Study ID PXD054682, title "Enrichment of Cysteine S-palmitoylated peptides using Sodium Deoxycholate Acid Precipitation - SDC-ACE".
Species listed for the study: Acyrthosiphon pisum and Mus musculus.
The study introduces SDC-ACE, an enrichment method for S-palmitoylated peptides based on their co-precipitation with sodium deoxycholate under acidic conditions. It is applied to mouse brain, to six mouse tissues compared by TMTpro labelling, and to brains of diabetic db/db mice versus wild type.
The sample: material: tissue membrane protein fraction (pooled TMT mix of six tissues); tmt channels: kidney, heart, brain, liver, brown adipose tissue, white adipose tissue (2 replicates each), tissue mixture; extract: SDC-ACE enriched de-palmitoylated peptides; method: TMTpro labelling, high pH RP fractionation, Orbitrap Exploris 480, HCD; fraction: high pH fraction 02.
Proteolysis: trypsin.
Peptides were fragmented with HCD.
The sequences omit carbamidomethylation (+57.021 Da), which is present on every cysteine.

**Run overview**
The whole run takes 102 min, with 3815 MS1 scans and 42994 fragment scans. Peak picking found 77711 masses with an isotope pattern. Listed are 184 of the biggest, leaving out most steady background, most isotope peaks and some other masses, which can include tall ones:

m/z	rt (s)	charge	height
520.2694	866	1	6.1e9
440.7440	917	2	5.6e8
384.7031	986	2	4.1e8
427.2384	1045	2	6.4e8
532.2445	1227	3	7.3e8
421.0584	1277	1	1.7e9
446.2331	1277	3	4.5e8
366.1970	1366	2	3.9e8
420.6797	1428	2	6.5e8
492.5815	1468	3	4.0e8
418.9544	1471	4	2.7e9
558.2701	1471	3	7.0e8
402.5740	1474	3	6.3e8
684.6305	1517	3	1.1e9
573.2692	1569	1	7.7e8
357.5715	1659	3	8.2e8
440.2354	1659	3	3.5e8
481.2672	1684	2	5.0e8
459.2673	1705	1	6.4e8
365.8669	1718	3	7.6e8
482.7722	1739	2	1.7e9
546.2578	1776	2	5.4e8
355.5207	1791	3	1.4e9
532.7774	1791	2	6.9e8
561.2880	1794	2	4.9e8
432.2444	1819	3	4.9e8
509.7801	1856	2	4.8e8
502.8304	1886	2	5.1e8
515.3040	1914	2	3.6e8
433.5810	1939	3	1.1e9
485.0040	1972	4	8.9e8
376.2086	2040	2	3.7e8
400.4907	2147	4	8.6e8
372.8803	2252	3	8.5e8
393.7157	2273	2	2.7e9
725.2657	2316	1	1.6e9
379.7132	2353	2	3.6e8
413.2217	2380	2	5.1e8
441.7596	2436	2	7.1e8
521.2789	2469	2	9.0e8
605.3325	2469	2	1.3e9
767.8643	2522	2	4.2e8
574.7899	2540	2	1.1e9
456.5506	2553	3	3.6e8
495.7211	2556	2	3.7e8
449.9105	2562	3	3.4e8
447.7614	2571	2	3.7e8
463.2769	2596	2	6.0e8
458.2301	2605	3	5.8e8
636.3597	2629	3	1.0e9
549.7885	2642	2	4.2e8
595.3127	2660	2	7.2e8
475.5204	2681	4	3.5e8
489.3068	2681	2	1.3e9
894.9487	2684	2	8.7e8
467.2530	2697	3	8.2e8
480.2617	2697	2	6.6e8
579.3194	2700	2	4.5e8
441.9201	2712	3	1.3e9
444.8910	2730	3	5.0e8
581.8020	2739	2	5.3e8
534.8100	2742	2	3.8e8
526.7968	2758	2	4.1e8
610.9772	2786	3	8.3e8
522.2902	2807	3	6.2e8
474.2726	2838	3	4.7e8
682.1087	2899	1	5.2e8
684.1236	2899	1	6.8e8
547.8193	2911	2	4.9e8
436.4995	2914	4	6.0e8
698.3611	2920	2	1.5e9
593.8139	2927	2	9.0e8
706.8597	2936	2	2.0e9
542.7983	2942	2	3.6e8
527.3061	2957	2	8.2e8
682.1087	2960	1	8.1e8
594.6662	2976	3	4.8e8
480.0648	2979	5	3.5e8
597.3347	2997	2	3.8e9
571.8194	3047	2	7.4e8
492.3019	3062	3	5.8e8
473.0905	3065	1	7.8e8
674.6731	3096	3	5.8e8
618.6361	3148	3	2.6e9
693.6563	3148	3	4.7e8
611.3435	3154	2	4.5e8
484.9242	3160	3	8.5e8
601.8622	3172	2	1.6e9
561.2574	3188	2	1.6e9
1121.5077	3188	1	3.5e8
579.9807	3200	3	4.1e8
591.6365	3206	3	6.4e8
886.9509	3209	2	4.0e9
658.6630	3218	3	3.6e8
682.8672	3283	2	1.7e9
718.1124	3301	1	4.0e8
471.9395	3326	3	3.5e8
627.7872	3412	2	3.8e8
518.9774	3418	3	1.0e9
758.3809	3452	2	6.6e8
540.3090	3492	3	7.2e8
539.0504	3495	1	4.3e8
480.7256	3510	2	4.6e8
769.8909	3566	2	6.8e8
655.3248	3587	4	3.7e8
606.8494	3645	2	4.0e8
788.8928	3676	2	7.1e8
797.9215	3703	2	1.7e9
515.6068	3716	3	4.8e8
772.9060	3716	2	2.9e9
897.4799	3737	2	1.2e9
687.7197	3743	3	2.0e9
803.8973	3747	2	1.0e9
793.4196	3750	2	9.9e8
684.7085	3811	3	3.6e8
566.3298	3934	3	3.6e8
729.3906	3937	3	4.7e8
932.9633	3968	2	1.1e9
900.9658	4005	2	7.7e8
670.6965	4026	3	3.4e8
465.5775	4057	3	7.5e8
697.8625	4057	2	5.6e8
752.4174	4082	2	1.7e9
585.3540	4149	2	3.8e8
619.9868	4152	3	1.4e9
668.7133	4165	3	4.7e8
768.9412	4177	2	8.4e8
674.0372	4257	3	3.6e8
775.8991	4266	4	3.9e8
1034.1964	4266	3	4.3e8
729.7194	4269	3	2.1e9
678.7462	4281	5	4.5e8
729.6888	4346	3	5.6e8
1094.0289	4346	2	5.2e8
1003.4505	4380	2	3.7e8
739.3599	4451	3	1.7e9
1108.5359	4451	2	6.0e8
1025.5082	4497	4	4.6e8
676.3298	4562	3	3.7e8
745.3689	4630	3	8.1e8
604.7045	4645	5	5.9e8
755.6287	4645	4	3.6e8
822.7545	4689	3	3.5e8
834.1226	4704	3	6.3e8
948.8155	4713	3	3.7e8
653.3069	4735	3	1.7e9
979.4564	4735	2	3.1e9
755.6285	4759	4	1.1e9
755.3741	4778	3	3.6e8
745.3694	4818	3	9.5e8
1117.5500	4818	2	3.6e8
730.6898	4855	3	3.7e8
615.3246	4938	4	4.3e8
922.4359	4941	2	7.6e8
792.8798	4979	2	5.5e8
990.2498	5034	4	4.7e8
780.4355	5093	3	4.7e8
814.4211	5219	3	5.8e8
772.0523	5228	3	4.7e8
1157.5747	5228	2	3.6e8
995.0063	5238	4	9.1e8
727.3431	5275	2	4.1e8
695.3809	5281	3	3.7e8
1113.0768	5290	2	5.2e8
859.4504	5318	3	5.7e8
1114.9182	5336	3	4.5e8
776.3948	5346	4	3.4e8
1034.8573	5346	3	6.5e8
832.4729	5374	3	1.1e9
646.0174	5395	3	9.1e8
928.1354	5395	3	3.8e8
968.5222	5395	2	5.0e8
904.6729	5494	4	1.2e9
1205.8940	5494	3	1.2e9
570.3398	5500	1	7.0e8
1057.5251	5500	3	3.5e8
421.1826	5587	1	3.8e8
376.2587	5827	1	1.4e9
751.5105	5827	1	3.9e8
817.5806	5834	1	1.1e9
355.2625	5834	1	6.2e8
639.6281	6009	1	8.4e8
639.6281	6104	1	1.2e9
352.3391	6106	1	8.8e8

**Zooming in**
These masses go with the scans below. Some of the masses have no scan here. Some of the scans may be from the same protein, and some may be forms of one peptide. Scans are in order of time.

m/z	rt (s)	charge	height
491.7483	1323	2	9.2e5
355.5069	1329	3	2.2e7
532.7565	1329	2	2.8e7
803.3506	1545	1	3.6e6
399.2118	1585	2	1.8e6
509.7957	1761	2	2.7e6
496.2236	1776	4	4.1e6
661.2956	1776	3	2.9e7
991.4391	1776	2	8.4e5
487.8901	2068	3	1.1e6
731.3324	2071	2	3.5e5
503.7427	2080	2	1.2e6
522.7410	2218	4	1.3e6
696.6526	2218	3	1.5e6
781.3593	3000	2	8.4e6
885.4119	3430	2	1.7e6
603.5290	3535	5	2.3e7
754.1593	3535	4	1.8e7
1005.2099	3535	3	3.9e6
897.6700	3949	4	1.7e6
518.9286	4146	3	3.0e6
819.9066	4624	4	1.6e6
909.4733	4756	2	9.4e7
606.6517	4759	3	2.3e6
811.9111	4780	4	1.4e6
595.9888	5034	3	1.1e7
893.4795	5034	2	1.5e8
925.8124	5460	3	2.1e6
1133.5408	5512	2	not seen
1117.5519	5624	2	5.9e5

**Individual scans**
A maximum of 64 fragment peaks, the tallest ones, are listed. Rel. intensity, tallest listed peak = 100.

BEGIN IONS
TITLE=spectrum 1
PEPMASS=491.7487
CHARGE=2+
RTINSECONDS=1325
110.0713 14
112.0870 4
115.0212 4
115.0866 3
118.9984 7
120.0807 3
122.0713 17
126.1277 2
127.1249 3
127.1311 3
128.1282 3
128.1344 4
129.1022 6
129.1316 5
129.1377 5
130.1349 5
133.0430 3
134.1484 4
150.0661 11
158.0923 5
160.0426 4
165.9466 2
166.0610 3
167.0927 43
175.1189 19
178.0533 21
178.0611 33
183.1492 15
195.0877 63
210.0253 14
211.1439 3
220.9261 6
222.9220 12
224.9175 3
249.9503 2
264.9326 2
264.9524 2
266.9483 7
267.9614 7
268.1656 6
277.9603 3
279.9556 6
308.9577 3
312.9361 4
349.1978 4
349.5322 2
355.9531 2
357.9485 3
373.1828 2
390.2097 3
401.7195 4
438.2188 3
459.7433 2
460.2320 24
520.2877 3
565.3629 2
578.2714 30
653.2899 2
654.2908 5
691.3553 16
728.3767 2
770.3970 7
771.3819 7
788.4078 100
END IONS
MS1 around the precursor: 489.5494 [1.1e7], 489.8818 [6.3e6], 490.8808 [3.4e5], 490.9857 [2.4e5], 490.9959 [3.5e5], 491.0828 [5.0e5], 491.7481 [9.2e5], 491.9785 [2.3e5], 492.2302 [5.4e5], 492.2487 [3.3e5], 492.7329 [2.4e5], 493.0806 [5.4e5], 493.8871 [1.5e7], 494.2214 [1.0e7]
Best match: GHPIGMSGAR (prob. 99%)
Peaks accounted for: {"imm H": 110.0713, "imm R-17": 112.0870, "y1-17": 158.0923, "a2": 167.0927, "y1": 175.1189, "PI-28 internal": 183.1492, "b2": 195.0877, "PI internal": 211.1439, "PIG internal": 268.1656, "y4-17": 373.1828, "y4": 390.2097, "y6": 578.2714, "y7": 691.3553, "y8-18": 770.3970, "y8-17": 771.3819, "y8": 788.4078}

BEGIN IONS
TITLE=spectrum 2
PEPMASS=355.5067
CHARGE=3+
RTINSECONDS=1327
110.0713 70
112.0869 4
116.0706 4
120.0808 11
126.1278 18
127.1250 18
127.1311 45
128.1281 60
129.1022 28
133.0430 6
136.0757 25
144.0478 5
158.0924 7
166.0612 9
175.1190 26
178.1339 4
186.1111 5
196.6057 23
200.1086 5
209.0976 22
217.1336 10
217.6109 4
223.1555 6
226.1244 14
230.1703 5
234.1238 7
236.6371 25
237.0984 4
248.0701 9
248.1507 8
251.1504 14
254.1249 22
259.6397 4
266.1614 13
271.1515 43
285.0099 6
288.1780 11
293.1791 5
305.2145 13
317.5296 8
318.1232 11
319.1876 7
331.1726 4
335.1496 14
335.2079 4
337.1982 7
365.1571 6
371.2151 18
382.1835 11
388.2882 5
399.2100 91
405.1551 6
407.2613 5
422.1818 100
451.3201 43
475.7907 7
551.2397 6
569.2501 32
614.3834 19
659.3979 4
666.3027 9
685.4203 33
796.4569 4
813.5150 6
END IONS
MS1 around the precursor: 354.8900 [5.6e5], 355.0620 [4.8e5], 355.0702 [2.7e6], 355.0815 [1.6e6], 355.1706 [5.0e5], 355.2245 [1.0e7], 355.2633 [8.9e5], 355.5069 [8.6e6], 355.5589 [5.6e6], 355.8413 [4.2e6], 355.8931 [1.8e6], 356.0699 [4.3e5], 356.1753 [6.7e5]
Best match: NRQPFSCR (prob. 99%)
Peaks accounted for: {"imm R-17": 112.0869, "imm F": 120.0808, "imm C(cam)": 133.0430, "y1-17": 158.0924, "y1": 175.1190, "b3(2+)": 200.1086, "b2-17": 254.1249, "b2": 271.1515, "y2-17": 318.1232, "y2": 335.1496, "a3": 371.2151, "b3-17": 382.1835, "b3": 399.2100, "y3-17": 405.1551, "y3": 422.1818, "y4-18": 551.2397, "y4": 569.2501, "y5": 666.3027}

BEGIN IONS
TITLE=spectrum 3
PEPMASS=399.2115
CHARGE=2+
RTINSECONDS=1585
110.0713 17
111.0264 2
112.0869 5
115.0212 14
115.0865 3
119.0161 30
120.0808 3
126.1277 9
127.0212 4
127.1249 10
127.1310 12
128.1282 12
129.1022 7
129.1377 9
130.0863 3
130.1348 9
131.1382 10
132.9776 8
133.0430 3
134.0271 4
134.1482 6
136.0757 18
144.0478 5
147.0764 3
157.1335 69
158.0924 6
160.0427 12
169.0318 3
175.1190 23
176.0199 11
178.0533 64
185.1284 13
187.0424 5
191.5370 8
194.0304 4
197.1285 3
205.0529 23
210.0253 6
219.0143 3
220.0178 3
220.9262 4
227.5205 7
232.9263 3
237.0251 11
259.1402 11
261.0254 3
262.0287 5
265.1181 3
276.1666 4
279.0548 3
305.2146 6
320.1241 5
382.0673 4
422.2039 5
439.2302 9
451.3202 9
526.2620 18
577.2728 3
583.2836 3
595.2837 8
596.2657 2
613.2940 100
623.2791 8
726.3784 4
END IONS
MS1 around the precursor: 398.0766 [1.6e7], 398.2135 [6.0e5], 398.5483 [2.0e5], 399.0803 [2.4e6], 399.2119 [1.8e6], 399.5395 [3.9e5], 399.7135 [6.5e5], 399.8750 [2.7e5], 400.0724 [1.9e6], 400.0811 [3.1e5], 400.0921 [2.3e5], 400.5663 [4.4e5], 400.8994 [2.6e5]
Best match: ALSSYTR (prob. 99%)
Peaks accounted for: {"imm R-17": 112.0869, "imm Y": 136.0757, "a2": 157.1335, "y1-17": 158.0924, "y1": 175.1190, "b2": 185.1284, "y2-17": 259.1402, "YT internal": 265.1181, "y2": 276.1666, "y3-17": 422.2039, "y3": 439.2302, "y4": 526.2620, "y5-18": 595.2837, "y5-17": 596.2657, "y5": 613.2940, "y6": 726.3784}

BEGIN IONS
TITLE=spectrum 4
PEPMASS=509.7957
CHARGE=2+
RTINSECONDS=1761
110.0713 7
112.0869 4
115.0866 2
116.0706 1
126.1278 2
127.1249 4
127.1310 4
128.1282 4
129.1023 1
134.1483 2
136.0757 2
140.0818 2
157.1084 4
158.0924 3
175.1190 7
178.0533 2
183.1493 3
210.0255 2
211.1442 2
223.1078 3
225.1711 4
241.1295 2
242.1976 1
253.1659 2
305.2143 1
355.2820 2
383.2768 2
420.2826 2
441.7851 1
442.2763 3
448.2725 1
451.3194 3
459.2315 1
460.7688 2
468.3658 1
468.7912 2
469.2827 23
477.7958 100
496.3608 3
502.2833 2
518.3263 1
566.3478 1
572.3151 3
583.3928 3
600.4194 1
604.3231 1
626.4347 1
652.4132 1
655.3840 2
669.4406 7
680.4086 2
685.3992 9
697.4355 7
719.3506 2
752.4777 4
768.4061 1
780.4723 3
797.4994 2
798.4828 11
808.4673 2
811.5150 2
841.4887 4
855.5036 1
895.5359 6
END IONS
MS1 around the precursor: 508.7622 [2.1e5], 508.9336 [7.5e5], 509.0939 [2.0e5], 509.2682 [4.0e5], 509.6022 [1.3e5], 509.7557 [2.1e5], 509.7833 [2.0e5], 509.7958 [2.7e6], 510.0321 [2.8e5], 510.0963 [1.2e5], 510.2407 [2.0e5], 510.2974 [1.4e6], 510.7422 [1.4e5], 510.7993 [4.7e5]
Best match: RIILSNM[+15.9949]R (prob. 90%)
Peaks accounted for: {"imm R-17": 112.0869, "y1-18": 157.1084, "y1-17": 158.0924, "y1": 175.1190, "a2": 242.1976, "b2-17": 253.1659, "a3": 355.2820, "b3": 383.2768, "y4-64": 459.2315, "a4": 468.3658, "precursor-64(2+)": 477.7958, "b4": 496.3608, "y5-64": 572.3151, "b5": 583.3928, "a6": 669.4406, "b6-17": 680.4086, "y6-64": 685.3992, "b6": 697.4355, "b7-64": 780.4723, "y7-64": 798.4828}

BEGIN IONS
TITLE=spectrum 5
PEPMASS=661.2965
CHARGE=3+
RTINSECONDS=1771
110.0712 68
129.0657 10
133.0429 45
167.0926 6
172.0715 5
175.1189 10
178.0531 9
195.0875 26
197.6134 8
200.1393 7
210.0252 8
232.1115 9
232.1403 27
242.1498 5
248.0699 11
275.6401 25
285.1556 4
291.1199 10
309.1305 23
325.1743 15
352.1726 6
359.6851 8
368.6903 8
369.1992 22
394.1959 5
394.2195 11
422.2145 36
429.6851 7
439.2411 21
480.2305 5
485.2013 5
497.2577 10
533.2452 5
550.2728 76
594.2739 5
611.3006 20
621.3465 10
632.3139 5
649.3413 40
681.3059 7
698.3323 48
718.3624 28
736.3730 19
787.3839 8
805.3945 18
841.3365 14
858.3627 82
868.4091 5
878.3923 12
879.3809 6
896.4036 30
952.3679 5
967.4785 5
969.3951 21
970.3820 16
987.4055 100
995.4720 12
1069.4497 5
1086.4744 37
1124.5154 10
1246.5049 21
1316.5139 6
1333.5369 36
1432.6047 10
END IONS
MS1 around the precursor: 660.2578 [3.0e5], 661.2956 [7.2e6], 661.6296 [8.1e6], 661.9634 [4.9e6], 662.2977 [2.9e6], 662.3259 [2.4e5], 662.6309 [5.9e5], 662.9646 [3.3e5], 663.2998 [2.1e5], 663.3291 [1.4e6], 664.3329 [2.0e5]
Best match: HGNIQVSCVECSNQHGR (prob. 99%)
Peaks accounted for: {"imm H": 110.0712, "imm C(cam)": 133.0429, "a2": 167.0926, "GN internal": 172.0715, "y1": 175.1189, "b2": 195.0875, "y2": 232.1403, "IQ internal": 242.1498, "SC internal": 248.0699, "b5(2+)": 275.6401, "GNI internal": 285.1556, "b3-18": 291.1199, "b3": 309.1305, "b6(2+)": 325.1743, "y3-17": 352.1726, "b7-18(2+)": 359.6851, "b7(2+)": 368.6903, "y3": 369.1992, "a4": 394.2195, "b4": 422.2145, "y7(2+)": 429.6851, "y4-17": 480.2305, "y8-18(2+)": 485.2013, "y4": 497.2577, "b5-17": 533.2452, "b5": 550.2728, "y5-17": 594.2739, "y5": 611.3006, "a6": 621.3465, "b6-17": 632.3139, "b6": 649.3413, "y6-17": 681.3059, "y6": 698.3323, "b7-18": 718.3624, "b7": 736.3730, "y7-17": 841.3365, "y7": 858.3627, "a8": 868.4091, "b8-18": 878.3923, "b8-17": 879.3809, "b8": 896.4036, "a9": 967.4785, "y8-18": 969.3951, "y8-17": 970.3820, "y8": 987.4055, "b9": 995.4720, "y9-17": 1069.4497, "y9": 1086.4744, "b10": 1124.5154, "y10": 1246.5049, "y11-17": 1316.5139, "y11": 1333.5369, "y12": 1432.6047}

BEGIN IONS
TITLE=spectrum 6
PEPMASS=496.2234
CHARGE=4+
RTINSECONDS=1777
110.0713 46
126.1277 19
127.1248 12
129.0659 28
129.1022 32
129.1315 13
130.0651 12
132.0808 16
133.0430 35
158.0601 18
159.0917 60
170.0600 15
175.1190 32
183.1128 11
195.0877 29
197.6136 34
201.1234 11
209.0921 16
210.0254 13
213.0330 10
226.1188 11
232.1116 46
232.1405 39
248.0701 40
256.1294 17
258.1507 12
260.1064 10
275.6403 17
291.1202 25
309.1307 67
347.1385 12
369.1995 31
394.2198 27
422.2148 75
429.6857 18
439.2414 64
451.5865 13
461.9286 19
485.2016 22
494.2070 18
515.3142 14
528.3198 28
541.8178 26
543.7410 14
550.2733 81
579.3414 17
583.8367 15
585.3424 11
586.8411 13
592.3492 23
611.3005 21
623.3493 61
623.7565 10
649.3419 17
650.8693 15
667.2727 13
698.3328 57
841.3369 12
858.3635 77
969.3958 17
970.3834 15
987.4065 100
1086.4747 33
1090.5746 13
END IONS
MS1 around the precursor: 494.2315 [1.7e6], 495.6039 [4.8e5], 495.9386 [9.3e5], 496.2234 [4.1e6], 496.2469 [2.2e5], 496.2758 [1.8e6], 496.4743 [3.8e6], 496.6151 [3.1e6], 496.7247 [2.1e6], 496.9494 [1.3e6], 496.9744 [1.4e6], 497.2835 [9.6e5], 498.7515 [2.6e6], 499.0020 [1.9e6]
The same neutral mass as scan 5, in a different charge state and at about the same time. Recurring here: scan 5's y2, y3, y5, y6, y7, y7(2+), y8 and y9.
Best match: HGNIQVSCVECSNQHGR (prob. 99%)
Peaks accounted for: {"imm H": 110.0713, "imm C(cam)": 133.0430, "y1": 175.1190, "b2": 195.0877, "CV-28 internal": 232.1116, "y2": 232.1405, "SC internal": 248.0701, "CV internal": 260.1064, "b5(2+)": 275.6403, "b3-18": 291.1202, "b3": 309.1307, "VSC internal": 347.1385, "y3": 369.1995, "a4": 394.2198, "b4": 422.2148, "y7(2+)": 429.6857, "y8-18(2+)": 485.2016, "y8(2+)": 494.2070, "y9(2+)": 543.7410, "b5": 550.2733, "y5": 611.3005, "y10(2+)": 623.7565, "b6": 649.3419, "y11(2+)": 667.2727, "y6": 698.3328, "y7-17": 841.3369, "y7": 858.3635, "y8-18": 969.3958, "y8-17": 970.3834, "y8": 987.4065, "y9": 1086.4747}

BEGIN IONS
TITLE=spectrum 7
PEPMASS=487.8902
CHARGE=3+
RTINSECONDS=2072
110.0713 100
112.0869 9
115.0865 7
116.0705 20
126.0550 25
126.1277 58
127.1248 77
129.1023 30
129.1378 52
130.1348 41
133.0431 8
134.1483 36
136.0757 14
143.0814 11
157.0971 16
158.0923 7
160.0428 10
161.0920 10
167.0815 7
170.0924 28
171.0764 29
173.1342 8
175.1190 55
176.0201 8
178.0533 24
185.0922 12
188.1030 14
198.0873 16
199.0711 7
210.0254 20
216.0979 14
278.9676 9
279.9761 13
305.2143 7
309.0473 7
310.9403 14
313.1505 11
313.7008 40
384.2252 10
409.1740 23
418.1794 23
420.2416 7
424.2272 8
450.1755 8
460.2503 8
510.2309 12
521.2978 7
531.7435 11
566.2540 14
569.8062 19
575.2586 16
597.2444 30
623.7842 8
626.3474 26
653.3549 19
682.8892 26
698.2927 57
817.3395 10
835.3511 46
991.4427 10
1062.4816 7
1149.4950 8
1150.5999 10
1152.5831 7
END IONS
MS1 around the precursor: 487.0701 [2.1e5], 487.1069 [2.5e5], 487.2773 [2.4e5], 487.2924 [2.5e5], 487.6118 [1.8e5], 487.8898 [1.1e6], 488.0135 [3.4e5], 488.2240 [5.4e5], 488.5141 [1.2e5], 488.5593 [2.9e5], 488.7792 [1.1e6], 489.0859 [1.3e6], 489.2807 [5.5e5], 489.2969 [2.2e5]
Best match: QSPSAGVHTFCDR (prob. 99%)
Peaks accounted for: {"imm H": 110.0713, "imm R-17": 112.0869, "imm C(cam)": 133.0431, "y1-17": 158.0923, "y1": 175.1190, "a2": 188.1030, "b2-18": 198.0873, "b2-17": 199.0711, "b2": 216.0979, "b3": 313.1505, "y6-18(2+)": 409.1740, "y6(2+)": 418.1794, "y3": 450.1755, "b6-18": 510.2309, "y9(2+)": 531.7435, "y10-18(2+)": 566.2540, "y10(2+)": 575.2586, "y4": 597.2444, "y11(2+)": 623.7842, "y5": 698.2927, "y6-18": 817.3395, "y6": 835.3511, "y8": 991.4427, "y9": 1062.4816}

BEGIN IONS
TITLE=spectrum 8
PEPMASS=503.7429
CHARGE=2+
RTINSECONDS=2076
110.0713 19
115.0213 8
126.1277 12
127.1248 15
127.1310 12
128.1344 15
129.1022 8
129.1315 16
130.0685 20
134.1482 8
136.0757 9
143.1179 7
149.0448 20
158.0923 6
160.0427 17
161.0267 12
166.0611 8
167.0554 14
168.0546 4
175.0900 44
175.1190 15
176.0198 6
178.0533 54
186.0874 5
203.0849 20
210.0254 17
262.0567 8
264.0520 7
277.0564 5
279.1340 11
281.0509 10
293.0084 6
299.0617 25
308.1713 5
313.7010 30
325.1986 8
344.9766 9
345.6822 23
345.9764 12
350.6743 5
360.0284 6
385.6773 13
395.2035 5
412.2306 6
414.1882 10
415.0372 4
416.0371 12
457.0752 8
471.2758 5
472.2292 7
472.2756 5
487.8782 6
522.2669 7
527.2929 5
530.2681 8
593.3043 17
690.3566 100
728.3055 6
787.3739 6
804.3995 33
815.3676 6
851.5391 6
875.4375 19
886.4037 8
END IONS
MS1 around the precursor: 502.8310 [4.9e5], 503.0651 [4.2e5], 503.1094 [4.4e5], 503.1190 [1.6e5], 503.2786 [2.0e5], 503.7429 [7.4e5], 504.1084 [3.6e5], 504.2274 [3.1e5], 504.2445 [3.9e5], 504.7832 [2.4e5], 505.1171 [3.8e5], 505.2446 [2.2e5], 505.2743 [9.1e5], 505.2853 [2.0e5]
Best match: MANPARSPY (prob. 99%)
Peaks accounted for: {"imm Y": 136.0757, "a2": 175.0900, "b2": 203.0849, "y2": 279.1340, "PAR internal": 325.1986, "y6(2+)": 345.6822, "PARS internal": 412.2306, "y4": 522.2669, "y5": 593.3043, "y6": 690.3566, "y7-17": 787.3739, "y7": 804.3995, "y8": 875.4375}

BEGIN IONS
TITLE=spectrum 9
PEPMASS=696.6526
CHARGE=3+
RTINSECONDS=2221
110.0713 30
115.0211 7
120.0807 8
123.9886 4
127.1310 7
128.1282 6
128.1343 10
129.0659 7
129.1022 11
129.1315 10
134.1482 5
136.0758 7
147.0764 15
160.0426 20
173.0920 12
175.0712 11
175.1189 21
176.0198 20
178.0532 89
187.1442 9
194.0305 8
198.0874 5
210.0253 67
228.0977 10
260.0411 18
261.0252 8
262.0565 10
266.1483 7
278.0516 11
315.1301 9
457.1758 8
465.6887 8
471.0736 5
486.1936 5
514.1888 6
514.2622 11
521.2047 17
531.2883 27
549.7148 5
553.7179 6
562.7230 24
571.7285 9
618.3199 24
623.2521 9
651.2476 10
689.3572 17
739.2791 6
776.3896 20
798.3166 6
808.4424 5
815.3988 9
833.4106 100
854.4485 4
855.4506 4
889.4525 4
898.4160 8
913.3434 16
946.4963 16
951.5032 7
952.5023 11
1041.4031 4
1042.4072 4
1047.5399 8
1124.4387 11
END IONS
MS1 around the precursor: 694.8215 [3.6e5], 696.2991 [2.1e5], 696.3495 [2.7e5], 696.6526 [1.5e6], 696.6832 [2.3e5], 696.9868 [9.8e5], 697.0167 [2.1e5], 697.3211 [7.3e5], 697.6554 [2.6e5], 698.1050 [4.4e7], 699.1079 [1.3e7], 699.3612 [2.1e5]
Best match: SSSDHHFN[+0.9840]QTIGSASPSTAR (prob. 98%)
Peaks accounted for: {"imm H": 110.0713, "imm F": 120.0807, "a2": 147.0764, "TA internal": 173.0920, "b2": 175.0712, "y1": 175.1189, "y5(2+)": 266.1483, "b8(2+)": 457.1758, "a5": 486.1936, "b5": 514.1888, "y5-17": 514.2622, "b9(2+)": 521.2047, "y5": 531.2883, "b10-18(2+)": 562.7230, "b10(2+)": 571.7285, "y6": 618.3199, "a6": 623.2521, "b6": 651.2476, "y7": 689.3572, "y8": 776.3896, "b7": 798.3166, "y9-18": 815.3988, "y9": 833.4106, "b8": 913.3434, "y10": 946.4963, "b9": 1041.4031, "b9 isotope": 1042.4072, "y11": 1047.5399, "b10-18": 1124.4387}

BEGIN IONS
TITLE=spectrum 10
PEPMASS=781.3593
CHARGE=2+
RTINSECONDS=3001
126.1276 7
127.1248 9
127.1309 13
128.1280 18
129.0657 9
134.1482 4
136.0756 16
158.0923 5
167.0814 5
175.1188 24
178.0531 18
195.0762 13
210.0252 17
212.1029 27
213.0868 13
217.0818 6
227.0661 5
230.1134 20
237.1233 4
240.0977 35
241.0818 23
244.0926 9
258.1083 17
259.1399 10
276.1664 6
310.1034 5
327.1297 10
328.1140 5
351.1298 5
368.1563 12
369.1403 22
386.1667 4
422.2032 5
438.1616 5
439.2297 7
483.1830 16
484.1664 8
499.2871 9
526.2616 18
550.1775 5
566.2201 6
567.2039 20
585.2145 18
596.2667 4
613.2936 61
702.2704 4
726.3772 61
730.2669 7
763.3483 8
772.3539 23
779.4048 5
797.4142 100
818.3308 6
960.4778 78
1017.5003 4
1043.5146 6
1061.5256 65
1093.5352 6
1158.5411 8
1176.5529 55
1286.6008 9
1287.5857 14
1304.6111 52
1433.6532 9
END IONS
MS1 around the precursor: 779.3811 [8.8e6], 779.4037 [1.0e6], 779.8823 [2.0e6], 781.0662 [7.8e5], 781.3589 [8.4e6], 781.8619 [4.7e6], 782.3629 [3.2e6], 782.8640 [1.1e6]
Relative to scan 3, the neutral mass is about 764.30 Da heavier. The peaks in common include that scan's y1, y2, y3, y4, y5 and y6.
Best match: QEQDTYALSSYTR (prob. 99%)
Peaks accounted for: {"imm Y": 136.0756, "y1-17": 158.0923, "y1": 175.1188, "DT internal": 217.0818, "a2": 230.1134, "b2-18": 240.0977, "b2-17": 241.0818, "QD internal": 244.0926, "b2": 258.1083, "y2-17": 259.1399, "y2": 276.1664, "b3-18": 368.1563, "b3-17": 369.1403, "b3": 386.1667, "y3-17": 422.2032, "y3": 439.2297, "b4-18": 483.1830, "b4-17": 484.1664, "y4": 526.2616, "b5-17": 585.2145, "y5-17": 596.2667, "y5": 613.2936, "y6": 726.3772, "precursor-18(2+)": 772.3539, "y7-18": 779.4048, "y7": 797.4142, "b7-18": 818.3308, "y8": 960.4778, "y9-18": 1043.5146, "y9": 1061.5256, "y10-18": 1158.5411, "y10": 1176.5529, "y11-18": 1286.6008, "y11-17": 1287.5857, "y11": 1304.6111, "y12": 1433.6532}

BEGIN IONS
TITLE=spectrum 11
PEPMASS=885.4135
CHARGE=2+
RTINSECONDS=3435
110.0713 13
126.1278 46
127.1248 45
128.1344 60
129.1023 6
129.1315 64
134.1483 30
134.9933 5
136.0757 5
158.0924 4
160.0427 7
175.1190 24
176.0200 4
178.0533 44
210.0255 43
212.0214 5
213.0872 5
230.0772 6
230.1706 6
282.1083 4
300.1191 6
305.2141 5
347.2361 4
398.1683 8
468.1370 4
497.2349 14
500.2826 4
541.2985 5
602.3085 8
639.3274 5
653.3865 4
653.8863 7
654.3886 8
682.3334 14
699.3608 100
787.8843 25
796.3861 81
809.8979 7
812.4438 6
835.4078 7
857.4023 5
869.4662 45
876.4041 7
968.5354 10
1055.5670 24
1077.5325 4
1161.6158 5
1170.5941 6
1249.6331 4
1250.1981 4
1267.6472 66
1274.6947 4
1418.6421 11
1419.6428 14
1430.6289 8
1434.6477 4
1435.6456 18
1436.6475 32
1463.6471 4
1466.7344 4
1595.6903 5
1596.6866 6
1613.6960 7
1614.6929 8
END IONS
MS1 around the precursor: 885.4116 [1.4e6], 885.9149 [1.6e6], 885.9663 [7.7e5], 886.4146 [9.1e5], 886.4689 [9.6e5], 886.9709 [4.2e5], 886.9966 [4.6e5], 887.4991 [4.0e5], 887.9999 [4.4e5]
Best match: NDN[+0.9840]GTPDSVGLPPCAVR (prob. 95%)
Peaks accounted for: {"y1-17": 158.0924, "y1": 175.1190, "b2": 230.0772, "PDS-18 internal": 282.1083, "PDS internal": 300.1191, "y5": 602.3085, "y6-17": 682.3334, "y6": 699.3608, "y7": 812.4438, "y8": 869.4662, "precursor-18(2+)": 876.4041, "y9": 968.5354, "y10": 1055.5670, "y11": 1170.5941, "y12-18": 1249.6331, "y12": 1267.6472, "b16": 1595.6903, "b16 isotope": 1596.6866}

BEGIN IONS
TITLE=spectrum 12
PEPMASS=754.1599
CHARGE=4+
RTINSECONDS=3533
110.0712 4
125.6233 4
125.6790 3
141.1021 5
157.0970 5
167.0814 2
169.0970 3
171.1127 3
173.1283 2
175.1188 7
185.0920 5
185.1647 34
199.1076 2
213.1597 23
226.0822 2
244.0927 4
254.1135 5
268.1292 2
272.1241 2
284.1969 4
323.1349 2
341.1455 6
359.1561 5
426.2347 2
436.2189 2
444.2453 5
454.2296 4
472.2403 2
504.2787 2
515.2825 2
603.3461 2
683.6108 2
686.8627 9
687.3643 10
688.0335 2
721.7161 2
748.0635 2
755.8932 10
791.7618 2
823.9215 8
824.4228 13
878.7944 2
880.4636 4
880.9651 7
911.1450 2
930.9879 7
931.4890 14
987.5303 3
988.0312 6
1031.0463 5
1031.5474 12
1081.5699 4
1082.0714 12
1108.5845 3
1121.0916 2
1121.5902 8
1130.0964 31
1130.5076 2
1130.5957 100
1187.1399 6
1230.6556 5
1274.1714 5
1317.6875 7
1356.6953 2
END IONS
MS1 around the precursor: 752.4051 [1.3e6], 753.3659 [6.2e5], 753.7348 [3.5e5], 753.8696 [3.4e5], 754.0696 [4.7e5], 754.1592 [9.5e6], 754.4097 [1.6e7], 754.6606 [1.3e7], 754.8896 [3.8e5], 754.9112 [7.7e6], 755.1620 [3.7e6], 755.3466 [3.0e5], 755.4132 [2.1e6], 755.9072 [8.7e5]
Best match: VIAPSSSLPTSLTIHHPRESSNVVVTER (prob. 90%)
Peaks accounted for: {"imm H": 110.0712, "y1": 175.1188, "a2": 185.1647, "b2": 213.1597, "PSS-18 internal": 254.1135, "PSS internal": 272.1241, "b3": 284.1969, "PSSS internal": 359.1561, "PSSSL internal": 472.2403, "y4": 504.2787, "y5": 603.3461, "y12(2+)": 686.8627, "y12(2+) isotope": 687.3643, "y14(2+)": 823.9215, "y14(2+) isotope": 824.4228, "y15(2+)": 880.4636, "y15(2+) isotope": 880.9651, "y16(2+)": 930.9879, "y16(2+) isotope": 931.4890, "y17(2+)": 987.5303, "y17(2+) isotope": 988.0312, "y18(2+)": 1031.0463, "y19(2+)": 1081.5699, "y20-18(2+)": 1121.0916, "y20-17(2+)": 1121.5902, "y20(2+)": 1130.0964, "y25-18(2+)": 1356.6953}

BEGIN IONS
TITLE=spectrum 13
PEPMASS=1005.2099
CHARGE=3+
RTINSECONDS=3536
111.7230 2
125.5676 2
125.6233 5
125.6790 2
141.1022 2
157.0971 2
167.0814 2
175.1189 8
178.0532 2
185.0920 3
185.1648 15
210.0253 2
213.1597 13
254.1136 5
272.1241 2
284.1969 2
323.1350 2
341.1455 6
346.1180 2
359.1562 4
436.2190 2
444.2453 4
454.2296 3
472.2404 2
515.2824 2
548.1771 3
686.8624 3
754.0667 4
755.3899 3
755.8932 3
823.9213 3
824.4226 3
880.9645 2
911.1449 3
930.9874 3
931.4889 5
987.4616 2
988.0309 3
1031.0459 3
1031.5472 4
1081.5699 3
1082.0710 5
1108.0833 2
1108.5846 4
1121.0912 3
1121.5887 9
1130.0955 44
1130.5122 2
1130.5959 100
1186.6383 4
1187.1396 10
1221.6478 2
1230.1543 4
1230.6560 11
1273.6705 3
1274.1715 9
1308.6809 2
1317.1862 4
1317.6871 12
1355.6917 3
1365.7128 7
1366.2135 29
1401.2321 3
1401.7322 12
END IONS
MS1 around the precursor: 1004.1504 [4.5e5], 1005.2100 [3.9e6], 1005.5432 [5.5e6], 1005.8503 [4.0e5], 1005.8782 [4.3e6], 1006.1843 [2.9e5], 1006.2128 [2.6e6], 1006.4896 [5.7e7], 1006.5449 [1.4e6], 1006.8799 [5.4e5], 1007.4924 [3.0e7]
Same neutral mass as scan 12, at another charge and at about the same time. The peaks in common include that scan's b3, y1, y12(2+), y14(2+), y16(2+), y18(2+), y19(2+) and y20(2+).
Best match: VIAPSSSLPTSLTIHHPRESSNVVVTER (prob. 99%)
Peaks accounted for: {"y1": 175.1189, "a2": 185.1648, "b2": 213.1597, "PSS-18 internal": 254.1136, "PSS internal": 272.1241, "b3": 284.1969, "PSSS internal": 359.1562, "PSSSL internal": 472.2404, "y12(2+)": 686.8624, "y13(2+)": 755.3899, "y13(2+) isotope": 755.8932, "y14(2+)": 823.9213, "y14(2+) isotope": 824.4226, "y16(2+)": 930.9874, "y16(2+) isotope": 931.4889, "y18(2+)": 1031.0459, "y18(2+) isotope": 1031.5472, "y19(2+)": 1081.5699, "y19(2+) isotope": 1082.0710, "y20-18(2+)": 1121.0912, "y20-17(2+)": 1121.5887, "y20(2+)": 1130.0955, "y20(2+) isotope": 1130.5959, "y21(2+)": 1186.6383, "y21(2+) isotope": 1187.1396, "y22-17(2+)": 1221.6478, "y22(2+)": 1230.1543, "y23(2+)": 1273.6705, "y23(2+) isotope": 1274.1715, "y24-17(2+)": 1308.6809, "y24(2+)": 1317.1862, "y12-17": 1355.6917, "y25(2+)": 1365.7128, "y26(2+)": 1401.2321}

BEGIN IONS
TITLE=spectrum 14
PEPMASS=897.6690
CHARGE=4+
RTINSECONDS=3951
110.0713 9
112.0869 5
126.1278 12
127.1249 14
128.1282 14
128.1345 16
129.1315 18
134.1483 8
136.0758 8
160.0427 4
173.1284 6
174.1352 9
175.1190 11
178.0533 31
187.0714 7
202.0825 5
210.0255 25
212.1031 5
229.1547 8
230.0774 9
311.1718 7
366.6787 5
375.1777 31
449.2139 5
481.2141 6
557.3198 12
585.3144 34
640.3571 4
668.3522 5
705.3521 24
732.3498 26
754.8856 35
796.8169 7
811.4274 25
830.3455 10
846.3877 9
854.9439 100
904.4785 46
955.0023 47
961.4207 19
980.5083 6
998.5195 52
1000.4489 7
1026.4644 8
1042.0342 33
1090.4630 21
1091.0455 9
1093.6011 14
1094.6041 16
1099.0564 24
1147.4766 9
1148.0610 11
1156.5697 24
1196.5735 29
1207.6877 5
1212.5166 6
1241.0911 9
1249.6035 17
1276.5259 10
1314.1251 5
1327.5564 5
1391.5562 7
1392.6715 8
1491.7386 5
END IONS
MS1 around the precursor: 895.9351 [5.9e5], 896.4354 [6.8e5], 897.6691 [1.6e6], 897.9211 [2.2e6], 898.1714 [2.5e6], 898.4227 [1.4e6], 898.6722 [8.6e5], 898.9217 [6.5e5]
Best match: RW[+31.9898]PLM[+15.9949]NDEGEDNSSTVSIVGRPVAVSCSYTGR (prob. 85%); anything else (prob. 15%)
Peaks accounted for: {"imm R-17": 112.0869, "imm Y": 136.0758, "y1": 175.1190, "EG internal": 187.0714, "NS internal": 202.0825, "ND internal": 230.0774, "b5(2+)": 366.6787, "b2": 375.1777, "b7(2+)": 481.2141, "a4": 557.3198, "b4": 585.3144, "b5-64": 668.3522, "y13(2+)": 705.3521, "b5": 732.3498, "y14(2+)": 754.8856, "b13(2+)": 796.8169, "y15(2+)": 811.4274, "y7": 830.3455, "b6": 846.3877, "y16(2+)": 854.9439, "y17(2+)": 904.4785, "y18(2+)": 955.0023, "b7": 961.4207, "y19(2+)": 998.5195, "y9": 1000.4489, "b8-64": 1026.4644, "y20(2+)": 1042.0342, "b8": 1090.4630, "y21(2+)": 1099.0564, "b9": 1147.4766, "y22-17(2+)": 1148.0610, "y22(2+)": 1156.5697, "y11": 1196.5735, "y24-17(2+)": 1241.0911, "y24(2+)": 1249.6035, "b10": 1276.5259, "y25(2+)": 1314.1251, "b11-64": 1327.5564, "b11": 1391.5562, "y13-17": 1392.6715, "y14-17": 1491.7386}

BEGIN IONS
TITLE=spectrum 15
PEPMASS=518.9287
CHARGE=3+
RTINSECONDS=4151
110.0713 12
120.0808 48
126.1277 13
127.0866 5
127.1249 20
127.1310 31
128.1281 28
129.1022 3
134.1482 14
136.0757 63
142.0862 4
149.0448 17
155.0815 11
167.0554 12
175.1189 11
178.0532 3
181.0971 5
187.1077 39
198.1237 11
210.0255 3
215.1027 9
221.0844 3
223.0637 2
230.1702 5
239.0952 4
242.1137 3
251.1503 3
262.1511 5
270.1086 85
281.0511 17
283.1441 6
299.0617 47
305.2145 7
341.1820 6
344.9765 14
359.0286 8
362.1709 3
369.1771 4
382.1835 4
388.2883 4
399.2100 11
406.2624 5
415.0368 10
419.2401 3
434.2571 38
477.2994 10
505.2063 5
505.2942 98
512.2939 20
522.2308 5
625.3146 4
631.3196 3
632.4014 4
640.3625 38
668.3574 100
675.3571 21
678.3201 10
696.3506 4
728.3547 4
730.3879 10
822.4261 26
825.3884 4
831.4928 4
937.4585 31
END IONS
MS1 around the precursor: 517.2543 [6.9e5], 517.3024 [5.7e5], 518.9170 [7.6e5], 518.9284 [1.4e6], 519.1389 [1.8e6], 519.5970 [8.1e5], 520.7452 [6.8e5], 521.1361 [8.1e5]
Best match: VYRVPDFGVW[+31.9898]ER (prob. 70%); anything else (prob. 30%)
Peaks accounted for: {"imm F": 120.0808, "imm Y": 136.0757, "y1": 175.1189, "b3": 419.2401, "y3-17": 505.2063, "y3": 522.2308, "y5": 678.3201, "y11(2+)": 728.3547, "b6": 730.3879, "y6": 825.3884}

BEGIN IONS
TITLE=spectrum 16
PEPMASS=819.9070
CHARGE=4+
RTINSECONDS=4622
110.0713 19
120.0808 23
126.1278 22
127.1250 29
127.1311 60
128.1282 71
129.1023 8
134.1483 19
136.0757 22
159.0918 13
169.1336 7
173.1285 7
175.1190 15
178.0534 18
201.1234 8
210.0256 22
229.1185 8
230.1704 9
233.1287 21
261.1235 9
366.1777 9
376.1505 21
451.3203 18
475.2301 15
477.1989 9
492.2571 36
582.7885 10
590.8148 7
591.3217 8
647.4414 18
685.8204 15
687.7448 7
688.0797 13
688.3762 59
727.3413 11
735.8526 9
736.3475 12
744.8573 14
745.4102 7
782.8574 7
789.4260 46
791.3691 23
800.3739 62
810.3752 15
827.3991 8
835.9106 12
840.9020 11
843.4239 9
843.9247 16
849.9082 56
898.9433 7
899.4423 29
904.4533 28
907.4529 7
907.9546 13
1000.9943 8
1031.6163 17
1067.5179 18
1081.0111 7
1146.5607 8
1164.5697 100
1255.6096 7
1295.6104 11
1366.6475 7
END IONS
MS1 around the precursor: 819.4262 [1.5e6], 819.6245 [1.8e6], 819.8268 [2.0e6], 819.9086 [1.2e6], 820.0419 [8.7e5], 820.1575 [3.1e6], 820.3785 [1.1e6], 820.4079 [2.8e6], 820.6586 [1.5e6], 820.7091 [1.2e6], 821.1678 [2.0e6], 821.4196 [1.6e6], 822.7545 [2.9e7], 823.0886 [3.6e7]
Best match: VEHTSQGAKW[+31.9898]VDTQVVLAMPYDTPVPGYR (prob. 85%); anything else (prob. 15%)
Peaks accounted for: {"imm H": 110.0713, "imm Y": 136.0757, "imm W": 159.0918, "y1": 175.1190, "a2": 201.1234, "b2": 229.1185, "PY-28 internal": 233.1287, "PY internal": 261.1235, "b3": 366.1777, "PYD internal": 376.1505, "y4-17": 475.2301, "PYDT internal": 477.1989, "y4": 492.2571, "y10(2+)": 582.7885, "y5": 591.3217, "b12(2+)": 685.8204, "y6": 688.3762, "b13-18(2+)": 727.3413, "b13(2+)": 736.3475, "y7": 789.4260, "b14-18(2+)": 791.3691, "b14(2+)": 800.3739, "b8": 810.3752, "b15-18(2+)": 840.9020, "b15(2+)": 849.9082, "b16(2+)": 899.4423, "y8": 904.4533, "y9": 1067.5179, "y10-18": 1146.5607, "y10": 1164.5697, "b11": 1255.6096, "y11": 1295.6104, "y12": 1366.6475}

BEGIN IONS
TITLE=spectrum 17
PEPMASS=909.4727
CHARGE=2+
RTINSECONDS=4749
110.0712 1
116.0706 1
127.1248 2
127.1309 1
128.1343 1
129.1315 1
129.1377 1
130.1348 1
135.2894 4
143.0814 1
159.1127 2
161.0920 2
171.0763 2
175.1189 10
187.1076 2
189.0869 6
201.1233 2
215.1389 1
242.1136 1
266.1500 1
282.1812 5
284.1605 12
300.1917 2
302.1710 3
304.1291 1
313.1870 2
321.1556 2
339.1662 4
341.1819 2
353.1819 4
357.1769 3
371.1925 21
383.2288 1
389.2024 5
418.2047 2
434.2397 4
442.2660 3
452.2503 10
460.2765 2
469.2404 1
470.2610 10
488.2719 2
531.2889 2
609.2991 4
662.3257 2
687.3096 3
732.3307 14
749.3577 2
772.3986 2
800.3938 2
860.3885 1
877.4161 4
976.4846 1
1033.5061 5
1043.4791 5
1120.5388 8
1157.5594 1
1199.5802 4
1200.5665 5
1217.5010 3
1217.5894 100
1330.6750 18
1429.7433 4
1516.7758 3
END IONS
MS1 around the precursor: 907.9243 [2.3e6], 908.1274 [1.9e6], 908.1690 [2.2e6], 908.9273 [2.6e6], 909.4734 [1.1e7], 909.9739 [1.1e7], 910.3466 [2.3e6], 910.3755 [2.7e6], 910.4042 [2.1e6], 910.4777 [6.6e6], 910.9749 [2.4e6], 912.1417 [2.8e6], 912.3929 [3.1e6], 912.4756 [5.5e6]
Best match: STLSVIPSGVQW[+31.9898]IQDR (prob. 90%)
Peaks accounted for: {"SV-28 internal": 159.1127, "a2": 161.0920, "b2-18": 171.0763, "y1": 175.1189, "SV internal": 187.1076, "b2": 189.0869, "LS internal": 201.1233, "TL internal": 215.1389, "PSG internal": 242.1136, "LSV-18 internal": 282.1812, "b3-18": 284.1605, "LSV internal": 300.1917, "b3": 302.1710, "PSGV internal": 341.1819, "IQD internal": 357.1769, "b4-18": 371.1925, "b4": 389.2024, "y3": 418.2047, "a5": 460.2765, "PSGVQ internal": 469.2404, "b5-18": 470.2610, "b5": 488.2719, "y4": 531.2889, "y10(2+)": 609.2991, "PSGVQW[+31.9898] internal": 687.3096, "y5-17": 732.3307, "y5": 749.3577, "y6-17": 860.3885, "y6": 877.4161, "y7": 976.4846, "y8": 1033.5061, "y9": 1120.5388, "y10-18": 1199.5802, "y10-17": 1200.5665, "y10": 1217.5894, "y11": 1330.6750, "y12": 1429.7433, "y13": 1516.7758}

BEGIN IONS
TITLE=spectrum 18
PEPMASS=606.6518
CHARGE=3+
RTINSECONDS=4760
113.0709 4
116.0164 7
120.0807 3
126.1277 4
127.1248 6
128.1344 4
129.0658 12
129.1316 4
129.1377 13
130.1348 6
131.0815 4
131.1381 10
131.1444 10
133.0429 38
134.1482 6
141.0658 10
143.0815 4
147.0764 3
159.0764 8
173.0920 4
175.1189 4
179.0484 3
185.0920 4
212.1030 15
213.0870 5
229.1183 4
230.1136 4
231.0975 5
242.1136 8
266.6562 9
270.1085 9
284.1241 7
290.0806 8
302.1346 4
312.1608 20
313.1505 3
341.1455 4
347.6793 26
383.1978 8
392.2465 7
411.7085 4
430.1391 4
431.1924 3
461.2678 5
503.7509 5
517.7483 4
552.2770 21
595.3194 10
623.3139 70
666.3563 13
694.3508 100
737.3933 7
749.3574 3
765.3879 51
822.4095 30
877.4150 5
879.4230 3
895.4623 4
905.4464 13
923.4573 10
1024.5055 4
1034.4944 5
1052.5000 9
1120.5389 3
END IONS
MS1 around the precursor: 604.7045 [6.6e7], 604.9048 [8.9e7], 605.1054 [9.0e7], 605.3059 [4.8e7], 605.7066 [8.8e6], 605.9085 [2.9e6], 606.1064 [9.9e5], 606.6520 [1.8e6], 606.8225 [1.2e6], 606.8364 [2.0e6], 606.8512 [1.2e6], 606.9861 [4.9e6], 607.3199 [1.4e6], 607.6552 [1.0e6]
Best match: no reliable match

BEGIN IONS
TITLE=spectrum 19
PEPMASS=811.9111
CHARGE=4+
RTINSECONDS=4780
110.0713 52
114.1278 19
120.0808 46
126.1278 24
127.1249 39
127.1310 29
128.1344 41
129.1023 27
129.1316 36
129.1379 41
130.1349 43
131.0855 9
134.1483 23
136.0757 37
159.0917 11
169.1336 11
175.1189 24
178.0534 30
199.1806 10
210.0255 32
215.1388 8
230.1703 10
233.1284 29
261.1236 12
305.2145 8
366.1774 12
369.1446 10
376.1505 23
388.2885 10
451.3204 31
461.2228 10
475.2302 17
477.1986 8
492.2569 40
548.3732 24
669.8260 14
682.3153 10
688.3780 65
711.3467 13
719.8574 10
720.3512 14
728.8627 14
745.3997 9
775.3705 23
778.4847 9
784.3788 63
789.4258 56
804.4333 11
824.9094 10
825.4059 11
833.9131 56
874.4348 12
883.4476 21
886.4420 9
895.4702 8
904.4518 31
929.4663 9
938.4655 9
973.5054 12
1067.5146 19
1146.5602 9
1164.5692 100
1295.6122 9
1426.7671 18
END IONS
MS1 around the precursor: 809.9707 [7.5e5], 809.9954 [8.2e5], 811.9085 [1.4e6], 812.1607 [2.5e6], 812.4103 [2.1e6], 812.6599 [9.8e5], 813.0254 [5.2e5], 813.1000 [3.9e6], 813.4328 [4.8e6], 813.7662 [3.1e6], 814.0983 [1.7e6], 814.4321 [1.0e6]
Against scan 16, the neutral mass is about 31.98 Da lighter. Shared peaks include that scan's y1, y4, y6, y7, y8, y9, y10 and y11. Moved by the same mass, divided by the ion's charge: that scan's b12(2+) to 669.8260, b13(2+) to 720.3512, b14(2+) to 784.3788, b15(2+) to 833.9131, b16(2+) to 883.4476.
Best match: VEHTSQGAKWVDTQVVLAMPYDTPVPGYR (prob. 99%)
Peaks accounted for: {"imm H": 110.0713, "imm Y": 136.0757, "imm W": 159.0917, "y1": 175.1189, "PY-28 internal": 233.1284, "PY internal": 261.1236, "b3": 366.1774, "PYD internal": 376.1505, "b9-17(2+)": 461.2228, "y4-17": 475.2302, "PYDT internal": 477.1986, "y4": 492.2569, "b12(2+)": 669.8260, "b6": 682.3153, "y6": 688.3780, "b13-18(2+)": 711.3467, "b13(2+)": 720.3512, "b14-18(2+)": 775.3705, "b14(2+)": 784.3788, "y7": 789.4258, "b15-18(2+)": 824.9094, "b15-17(2+)": 825.4059, "b15(2+)": 833.9131, "b16-18(2+)": 874.4348, "b16(2+)": 883.4476, "y8-18": 886.4420, "y8": 904.4518, "b9": 938.4655, "y9": 1067.5146, "y10-18": 1146.5602, "y10": 1164.5692, "y11": 1295.6122}

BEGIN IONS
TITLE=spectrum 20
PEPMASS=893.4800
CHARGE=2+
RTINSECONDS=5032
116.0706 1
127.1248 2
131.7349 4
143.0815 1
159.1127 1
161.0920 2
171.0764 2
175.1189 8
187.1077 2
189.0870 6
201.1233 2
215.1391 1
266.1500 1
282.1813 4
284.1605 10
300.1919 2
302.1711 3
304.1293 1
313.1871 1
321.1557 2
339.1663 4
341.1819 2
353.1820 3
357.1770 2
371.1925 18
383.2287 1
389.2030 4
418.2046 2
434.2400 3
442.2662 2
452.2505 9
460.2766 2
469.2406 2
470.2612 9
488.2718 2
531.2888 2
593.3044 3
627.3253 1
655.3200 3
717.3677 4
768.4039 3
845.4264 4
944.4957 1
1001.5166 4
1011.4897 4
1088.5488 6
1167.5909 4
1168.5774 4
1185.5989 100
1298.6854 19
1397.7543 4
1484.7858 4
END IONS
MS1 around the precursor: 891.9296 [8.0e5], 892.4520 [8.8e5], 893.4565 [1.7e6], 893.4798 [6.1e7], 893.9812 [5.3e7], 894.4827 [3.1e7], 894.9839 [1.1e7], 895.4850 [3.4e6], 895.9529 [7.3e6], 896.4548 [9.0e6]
Against scan 17, this peptide measures about 31.99 Da lighter. The peaks in common include that scan's b2, b3, b4, b5, y1, y3 and y4. Moved by the same mass: scan 17's y5 to 717.3677, y6 to 845.4264, y7 to 944.4957, y8 to 1001.5166, y9 to 1088.5488.
Best match: STLSVIPSGVQWIQDR (prob. 99%)
Peaks accounted for: {"SV-28 internal": 159.1127, "a2": 161.0920, "b2-18": 171.0764, "y1": 175.1189, "SV internal": 187.1077, "b2": 189.0870, "LS internal": 201.1233, "TL internal": 215.1391, "LSV-18 internal": 282.1813, "b3-18": 284.1605, "LSV internal": 300.1919, "b3": 302.1711, "PSGV internal": 341.1819, "IQD internal": 357.1770, "b4-18": 371.1925, "b4": 389.2030, "y3": 418.2046, "a5": 460.2766, "PSGVQ internal": 469.2406, "b5-18": 470.2612, "b5": 488.2718, "y4": 531.2888, "y10(2+)": 593.3044, "PSGVQW internal": 655.3200, "y5": 717.3677, "y6": 845.4264, "y7": 944.4957, "y8": 1001.5166, "y9": 1088.5488, "y10-18": 1167.5909, "y10-17": 1168.5774, "y10": 1185.5989, "y11": 1298.6854, "y12": 1397.7543, "y13": 1484.7858}

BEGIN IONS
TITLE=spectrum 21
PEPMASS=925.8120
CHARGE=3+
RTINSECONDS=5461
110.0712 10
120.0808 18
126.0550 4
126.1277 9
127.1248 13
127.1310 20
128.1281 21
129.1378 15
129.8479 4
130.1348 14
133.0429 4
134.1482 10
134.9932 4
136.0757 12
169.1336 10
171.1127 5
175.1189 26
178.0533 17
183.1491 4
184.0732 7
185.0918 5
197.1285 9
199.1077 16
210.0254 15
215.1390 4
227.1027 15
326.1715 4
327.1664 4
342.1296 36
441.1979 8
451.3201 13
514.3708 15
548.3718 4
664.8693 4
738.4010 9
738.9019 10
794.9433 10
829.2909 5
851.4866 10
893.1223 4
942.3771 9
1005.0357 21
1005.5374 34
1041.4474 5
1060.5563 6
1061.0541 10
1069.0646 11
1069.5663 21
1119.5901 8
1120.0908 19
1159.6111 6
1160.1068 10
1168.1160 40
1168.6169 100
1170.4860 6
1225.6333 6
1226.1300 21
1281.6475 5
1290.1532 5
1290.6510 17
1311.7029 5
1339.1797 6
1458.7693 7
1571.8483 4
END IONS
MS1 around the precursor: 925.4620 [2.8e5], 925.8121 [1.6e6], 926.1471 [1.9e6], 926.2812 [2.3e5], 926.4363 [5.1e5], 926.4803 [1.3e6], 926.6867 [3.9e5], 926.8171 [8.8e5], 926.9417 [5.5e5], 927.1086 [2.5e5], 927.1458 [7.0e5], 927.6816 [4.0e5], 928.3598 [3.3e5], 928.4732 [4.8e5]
Best match: VPEDPTQCFLLFANQTERDIILR (prob. 99%)
Peaks accounted for: {"imm F": 120.0808, "imm C(cam)": 133.0429, "a2": 169.1336, "y1": 175.1189, "b2": 197.1285, "b3": 326.1715, "PTQ internal": 327.1664, "PED internal": 342.1296, "b4": 441.1979, "y4": 514.3708, "y11(2+)": 664.8693, "y12(2+)": 738.4010, "y12(2+) isotope": 738.9019, "y13(2+)": 794.9433, "y14(2+)": 851.4866, "y16(2+)": 1005.0357, "y16(2+) isotope": 1005.5374, "y17-17(2+)": 1060.5563, "y17-17(2+) isotope": 1061.0541, "y17(2+)": 1069.0646, "y17(2+) isotope": 1069.5663, "y18(2+)": 1119.5901, "y18(2+) isotope": 1120.0908, "y19-17(2+)": 1159.6111, "y19-17(2+) isotope": 1160.1068, "y19(2+)": 1168.1160, "y19(2+) isotope": 1168.6169, "y20(2+)": 1225.6333, "y21-17(2+)": 1281.6475, "y21(2+)": 1290.1532, "y11-17": 1311.7029, "y12-17": 1458.7693, "y13-17": 1571.8483}

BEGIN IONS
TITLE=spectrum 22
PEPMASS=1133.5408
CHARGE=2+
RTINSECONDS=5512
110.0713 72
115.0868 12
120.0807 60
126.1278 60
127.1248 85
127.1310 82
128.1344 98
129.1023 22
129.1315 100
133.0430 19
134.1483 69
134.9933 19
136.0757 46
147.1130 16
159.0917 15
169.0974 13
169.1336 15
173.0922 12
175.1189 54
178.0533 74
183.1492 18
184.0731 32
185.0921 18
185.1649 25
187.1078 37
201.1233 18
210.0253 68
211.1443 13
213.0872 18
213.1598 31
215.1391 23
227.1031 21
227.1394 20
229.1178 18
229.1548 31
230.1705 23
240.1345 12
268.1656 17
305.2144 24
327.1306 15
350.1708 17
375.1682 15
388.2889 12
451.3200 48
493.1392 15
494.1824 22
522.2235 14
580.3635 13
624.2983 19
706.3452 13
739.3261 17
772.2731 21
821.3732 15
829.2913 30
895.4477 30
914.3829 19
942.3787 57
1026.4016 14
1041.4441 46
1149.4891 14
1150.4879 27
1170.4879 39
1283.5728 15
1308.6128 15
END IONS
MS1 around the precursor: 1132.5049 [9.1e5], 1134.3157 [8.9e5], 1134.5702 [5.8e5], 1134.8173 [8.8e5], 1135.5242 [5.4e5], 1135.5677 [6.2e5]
Best match: VLVCGGDGTVGW[+31.9898]VLDAIDEMK (prob. 35%); anything else (prob. 65%)
Peaks accounted for: {"y1-18": 129.1023, "imm C(cam)": 133.0430, "y1": 147.1130, "imm W": 159.0917, "a2": 185.1649, "b2": 213.1598, "y4": 522.2235, "y6": 706.3452, "y7": 821.3732, "y11": 1308.6128}

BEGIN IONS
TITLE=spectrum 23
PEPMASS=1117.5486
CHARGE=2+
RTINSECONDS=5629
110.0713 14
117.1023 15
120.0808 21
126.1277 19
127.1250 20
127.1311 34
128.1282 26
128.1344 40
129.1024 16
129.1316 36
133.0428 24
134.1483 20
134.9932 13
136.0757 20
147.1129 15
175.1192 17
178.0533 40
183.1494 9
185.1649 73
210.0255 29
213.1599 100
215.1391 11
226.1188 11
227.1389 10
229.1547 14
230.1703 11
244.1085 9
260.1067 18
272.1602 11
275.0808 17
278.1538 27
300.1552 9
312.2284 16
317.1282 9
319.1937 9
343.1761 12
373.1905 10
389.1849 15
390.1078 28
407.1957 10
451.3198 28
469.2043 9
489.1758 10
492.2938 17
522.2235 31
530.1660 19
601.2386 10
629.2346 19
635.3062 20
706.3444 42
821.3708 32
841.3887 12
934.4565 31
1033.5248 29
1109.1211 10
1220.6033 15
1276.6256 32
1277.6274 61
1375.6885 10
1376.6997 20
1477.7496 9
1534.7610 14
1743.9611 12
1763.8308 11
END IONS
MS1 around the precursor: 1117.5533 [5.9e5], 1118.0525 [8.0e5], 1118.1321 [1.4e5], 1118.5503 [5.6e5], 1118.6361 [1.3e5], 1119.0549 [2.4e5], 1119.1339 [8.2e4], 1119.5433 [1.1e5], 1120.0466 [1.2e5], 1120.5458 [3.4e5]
Best match: VLVCGGDGTVGWVLDAIDEMK (prob. 99%)
Peaks accounted for: {"y1-18": 129.1024, "imm C(cam)": 133.0428, "y1": 147.1129, "a2": 185.1649, "b2": 213.1599, "CGG internal": 275.0808, "y2": 278.1538, "LDA internal": 300.1552, "b3": 312.2284, "VCG internal": 317.1282, "VGW internal": 343.1761, "LVC internal": 373.1905, "y3-18": 389.1849, "CGGD internal": 390.1078, "y3": 407.1957, "y4": 522.2235, "y5": 635.3062, "y6": 706.3444, "y7": 821.3708, "b9-18": 841.3887, "y8": 934.4565, "y9": 1033.5248, "y11": 1276.6256, "y12": 1375.6885}

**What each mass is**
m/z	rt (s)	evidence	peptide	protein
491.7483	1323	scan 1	GHPIGMSGAR	Acat1
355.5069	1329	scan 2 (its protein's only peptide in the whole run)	NRQPFSCR	Elovl5 (rests on one peptide)
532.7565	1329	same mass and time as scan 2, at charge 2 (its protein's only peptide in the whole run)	NRQPFSCR	Elovl5 (rests on one peptide)
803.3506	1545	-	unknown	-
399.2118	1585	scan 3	ALSSYTR	Acat1
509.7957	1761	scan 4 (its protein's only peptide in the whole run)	RIILSNM[+15.9949]R	Iqsec2 (rests on one peptide)
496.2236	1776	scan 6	HGNIQVSCVECSNQHGR	Dmxl2
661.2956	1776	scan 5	HGNIQVSCVECSNQHGR	Dmxl2
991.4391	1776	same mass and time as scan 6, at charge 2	HGNIQVSCVECSNQHGR	Dmxl2
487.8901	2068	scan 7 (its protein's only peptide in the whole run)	QSPSAGVHTFCDR	Wdtc1 (rests on one peptide)
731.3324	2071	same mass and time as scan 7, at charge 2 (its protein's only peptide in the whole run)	QSPSAGVHTFCDR	Wdtc1 (rests on one peptide)
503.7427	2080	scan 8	MANPARSPY	Bdh1
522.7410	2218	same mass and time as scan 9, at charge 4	SSSDHHFN[+0.9840]QTIGSASPSTAR	DSG1 of Homo sapiens, a contaminant
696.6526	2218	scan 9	SSSDHHFN[+0.9840]QTIGSASPSTAR	DSG1 of Homo sapiens, a contaminant
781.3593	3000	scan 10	QEQDTYALSSYTR	Acat1
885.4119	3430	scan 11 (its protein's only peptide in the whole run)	NDN[+0.9840]GTPDSVGLPPCAVR	Pcmtd1 (rests on one peptide)
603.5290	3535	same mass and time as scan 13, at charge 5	VIAPSSSLPTSLTIHHPRESSNVVVTER	DSG1 of Homo sapiens, a contaminant
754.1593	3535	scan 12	VIAPSSSLPTSLTIHHPRESSNVVVTER	DSG1 of Homo sapiens, a contaminant
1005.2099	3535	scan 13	VIAPSSSLPTSLTIHHPRESSNVVVTER	DSG1 of Homo sapiens, a contaminant
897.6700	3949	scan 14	RW[+31.9898]PLM[+15.9949]NDEGEDNSSTVSIVGRPVAVSCSYTGR	Dmxl2
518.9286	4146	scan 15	VYRVPDFGVW[+31.9898]ER (uncertain)	Phkb, if the peptide is right
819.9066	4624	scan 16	VEHTSQGAKW[+31.9898]VDTQVVLAMPYDTPVPGYR	Pygm
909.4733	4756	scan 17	STLSVIPSGVQW[+31.9898]IQDR	Sqor
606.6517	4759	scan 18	unknown	-
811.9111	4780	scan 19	VEHTSQGAKWVDTQVVLAMPYDTPVPGYR	Pygm
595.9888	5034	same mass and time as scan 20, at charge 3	STLSVIPSGVQWIQDR	Sqor
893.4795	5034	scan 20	STLSVIPSGVQWIQDR	Sqor
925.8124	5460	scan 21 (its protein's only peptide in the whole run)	VPEDPTQCFLLFANQTERDIILR	Cyb5r1 (rests on one peptide)
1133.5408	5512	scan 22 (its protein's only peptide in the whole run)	VLVCGGDGTVGW[+31.9898]VLDAIDEMK (only a guess)	Dgke, if the peptide is right (rests on one peptide)
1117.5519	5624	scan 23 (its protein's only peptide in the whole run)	VLVCGGDGTVGWVLDAIDEMK	Dgke (rests on one peptide)

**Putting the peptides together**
- Scans 1, 3 and 10: 3 peptides of Acetyl-CoA acetyltransferase, mitochondrial (Acat1, Q8QZT1). These scans cover residues 206-218 and 381-390 of its 424 residues.
- Scans 5, 6 and 14: 2 peptides of DmX-like protein 2 (Dmxl2, Q8BPN8). These scans cover residues 55-71 and 1051-1082 of its 3032 residues.
- Scans 9, 12 and 13: 2 peptides of Desmoglein-1 (DSG1, Q02413, Homo sapiens), a common contaminant. These scans cover residues 898-925 and 1017-1036 of its 1049 residues.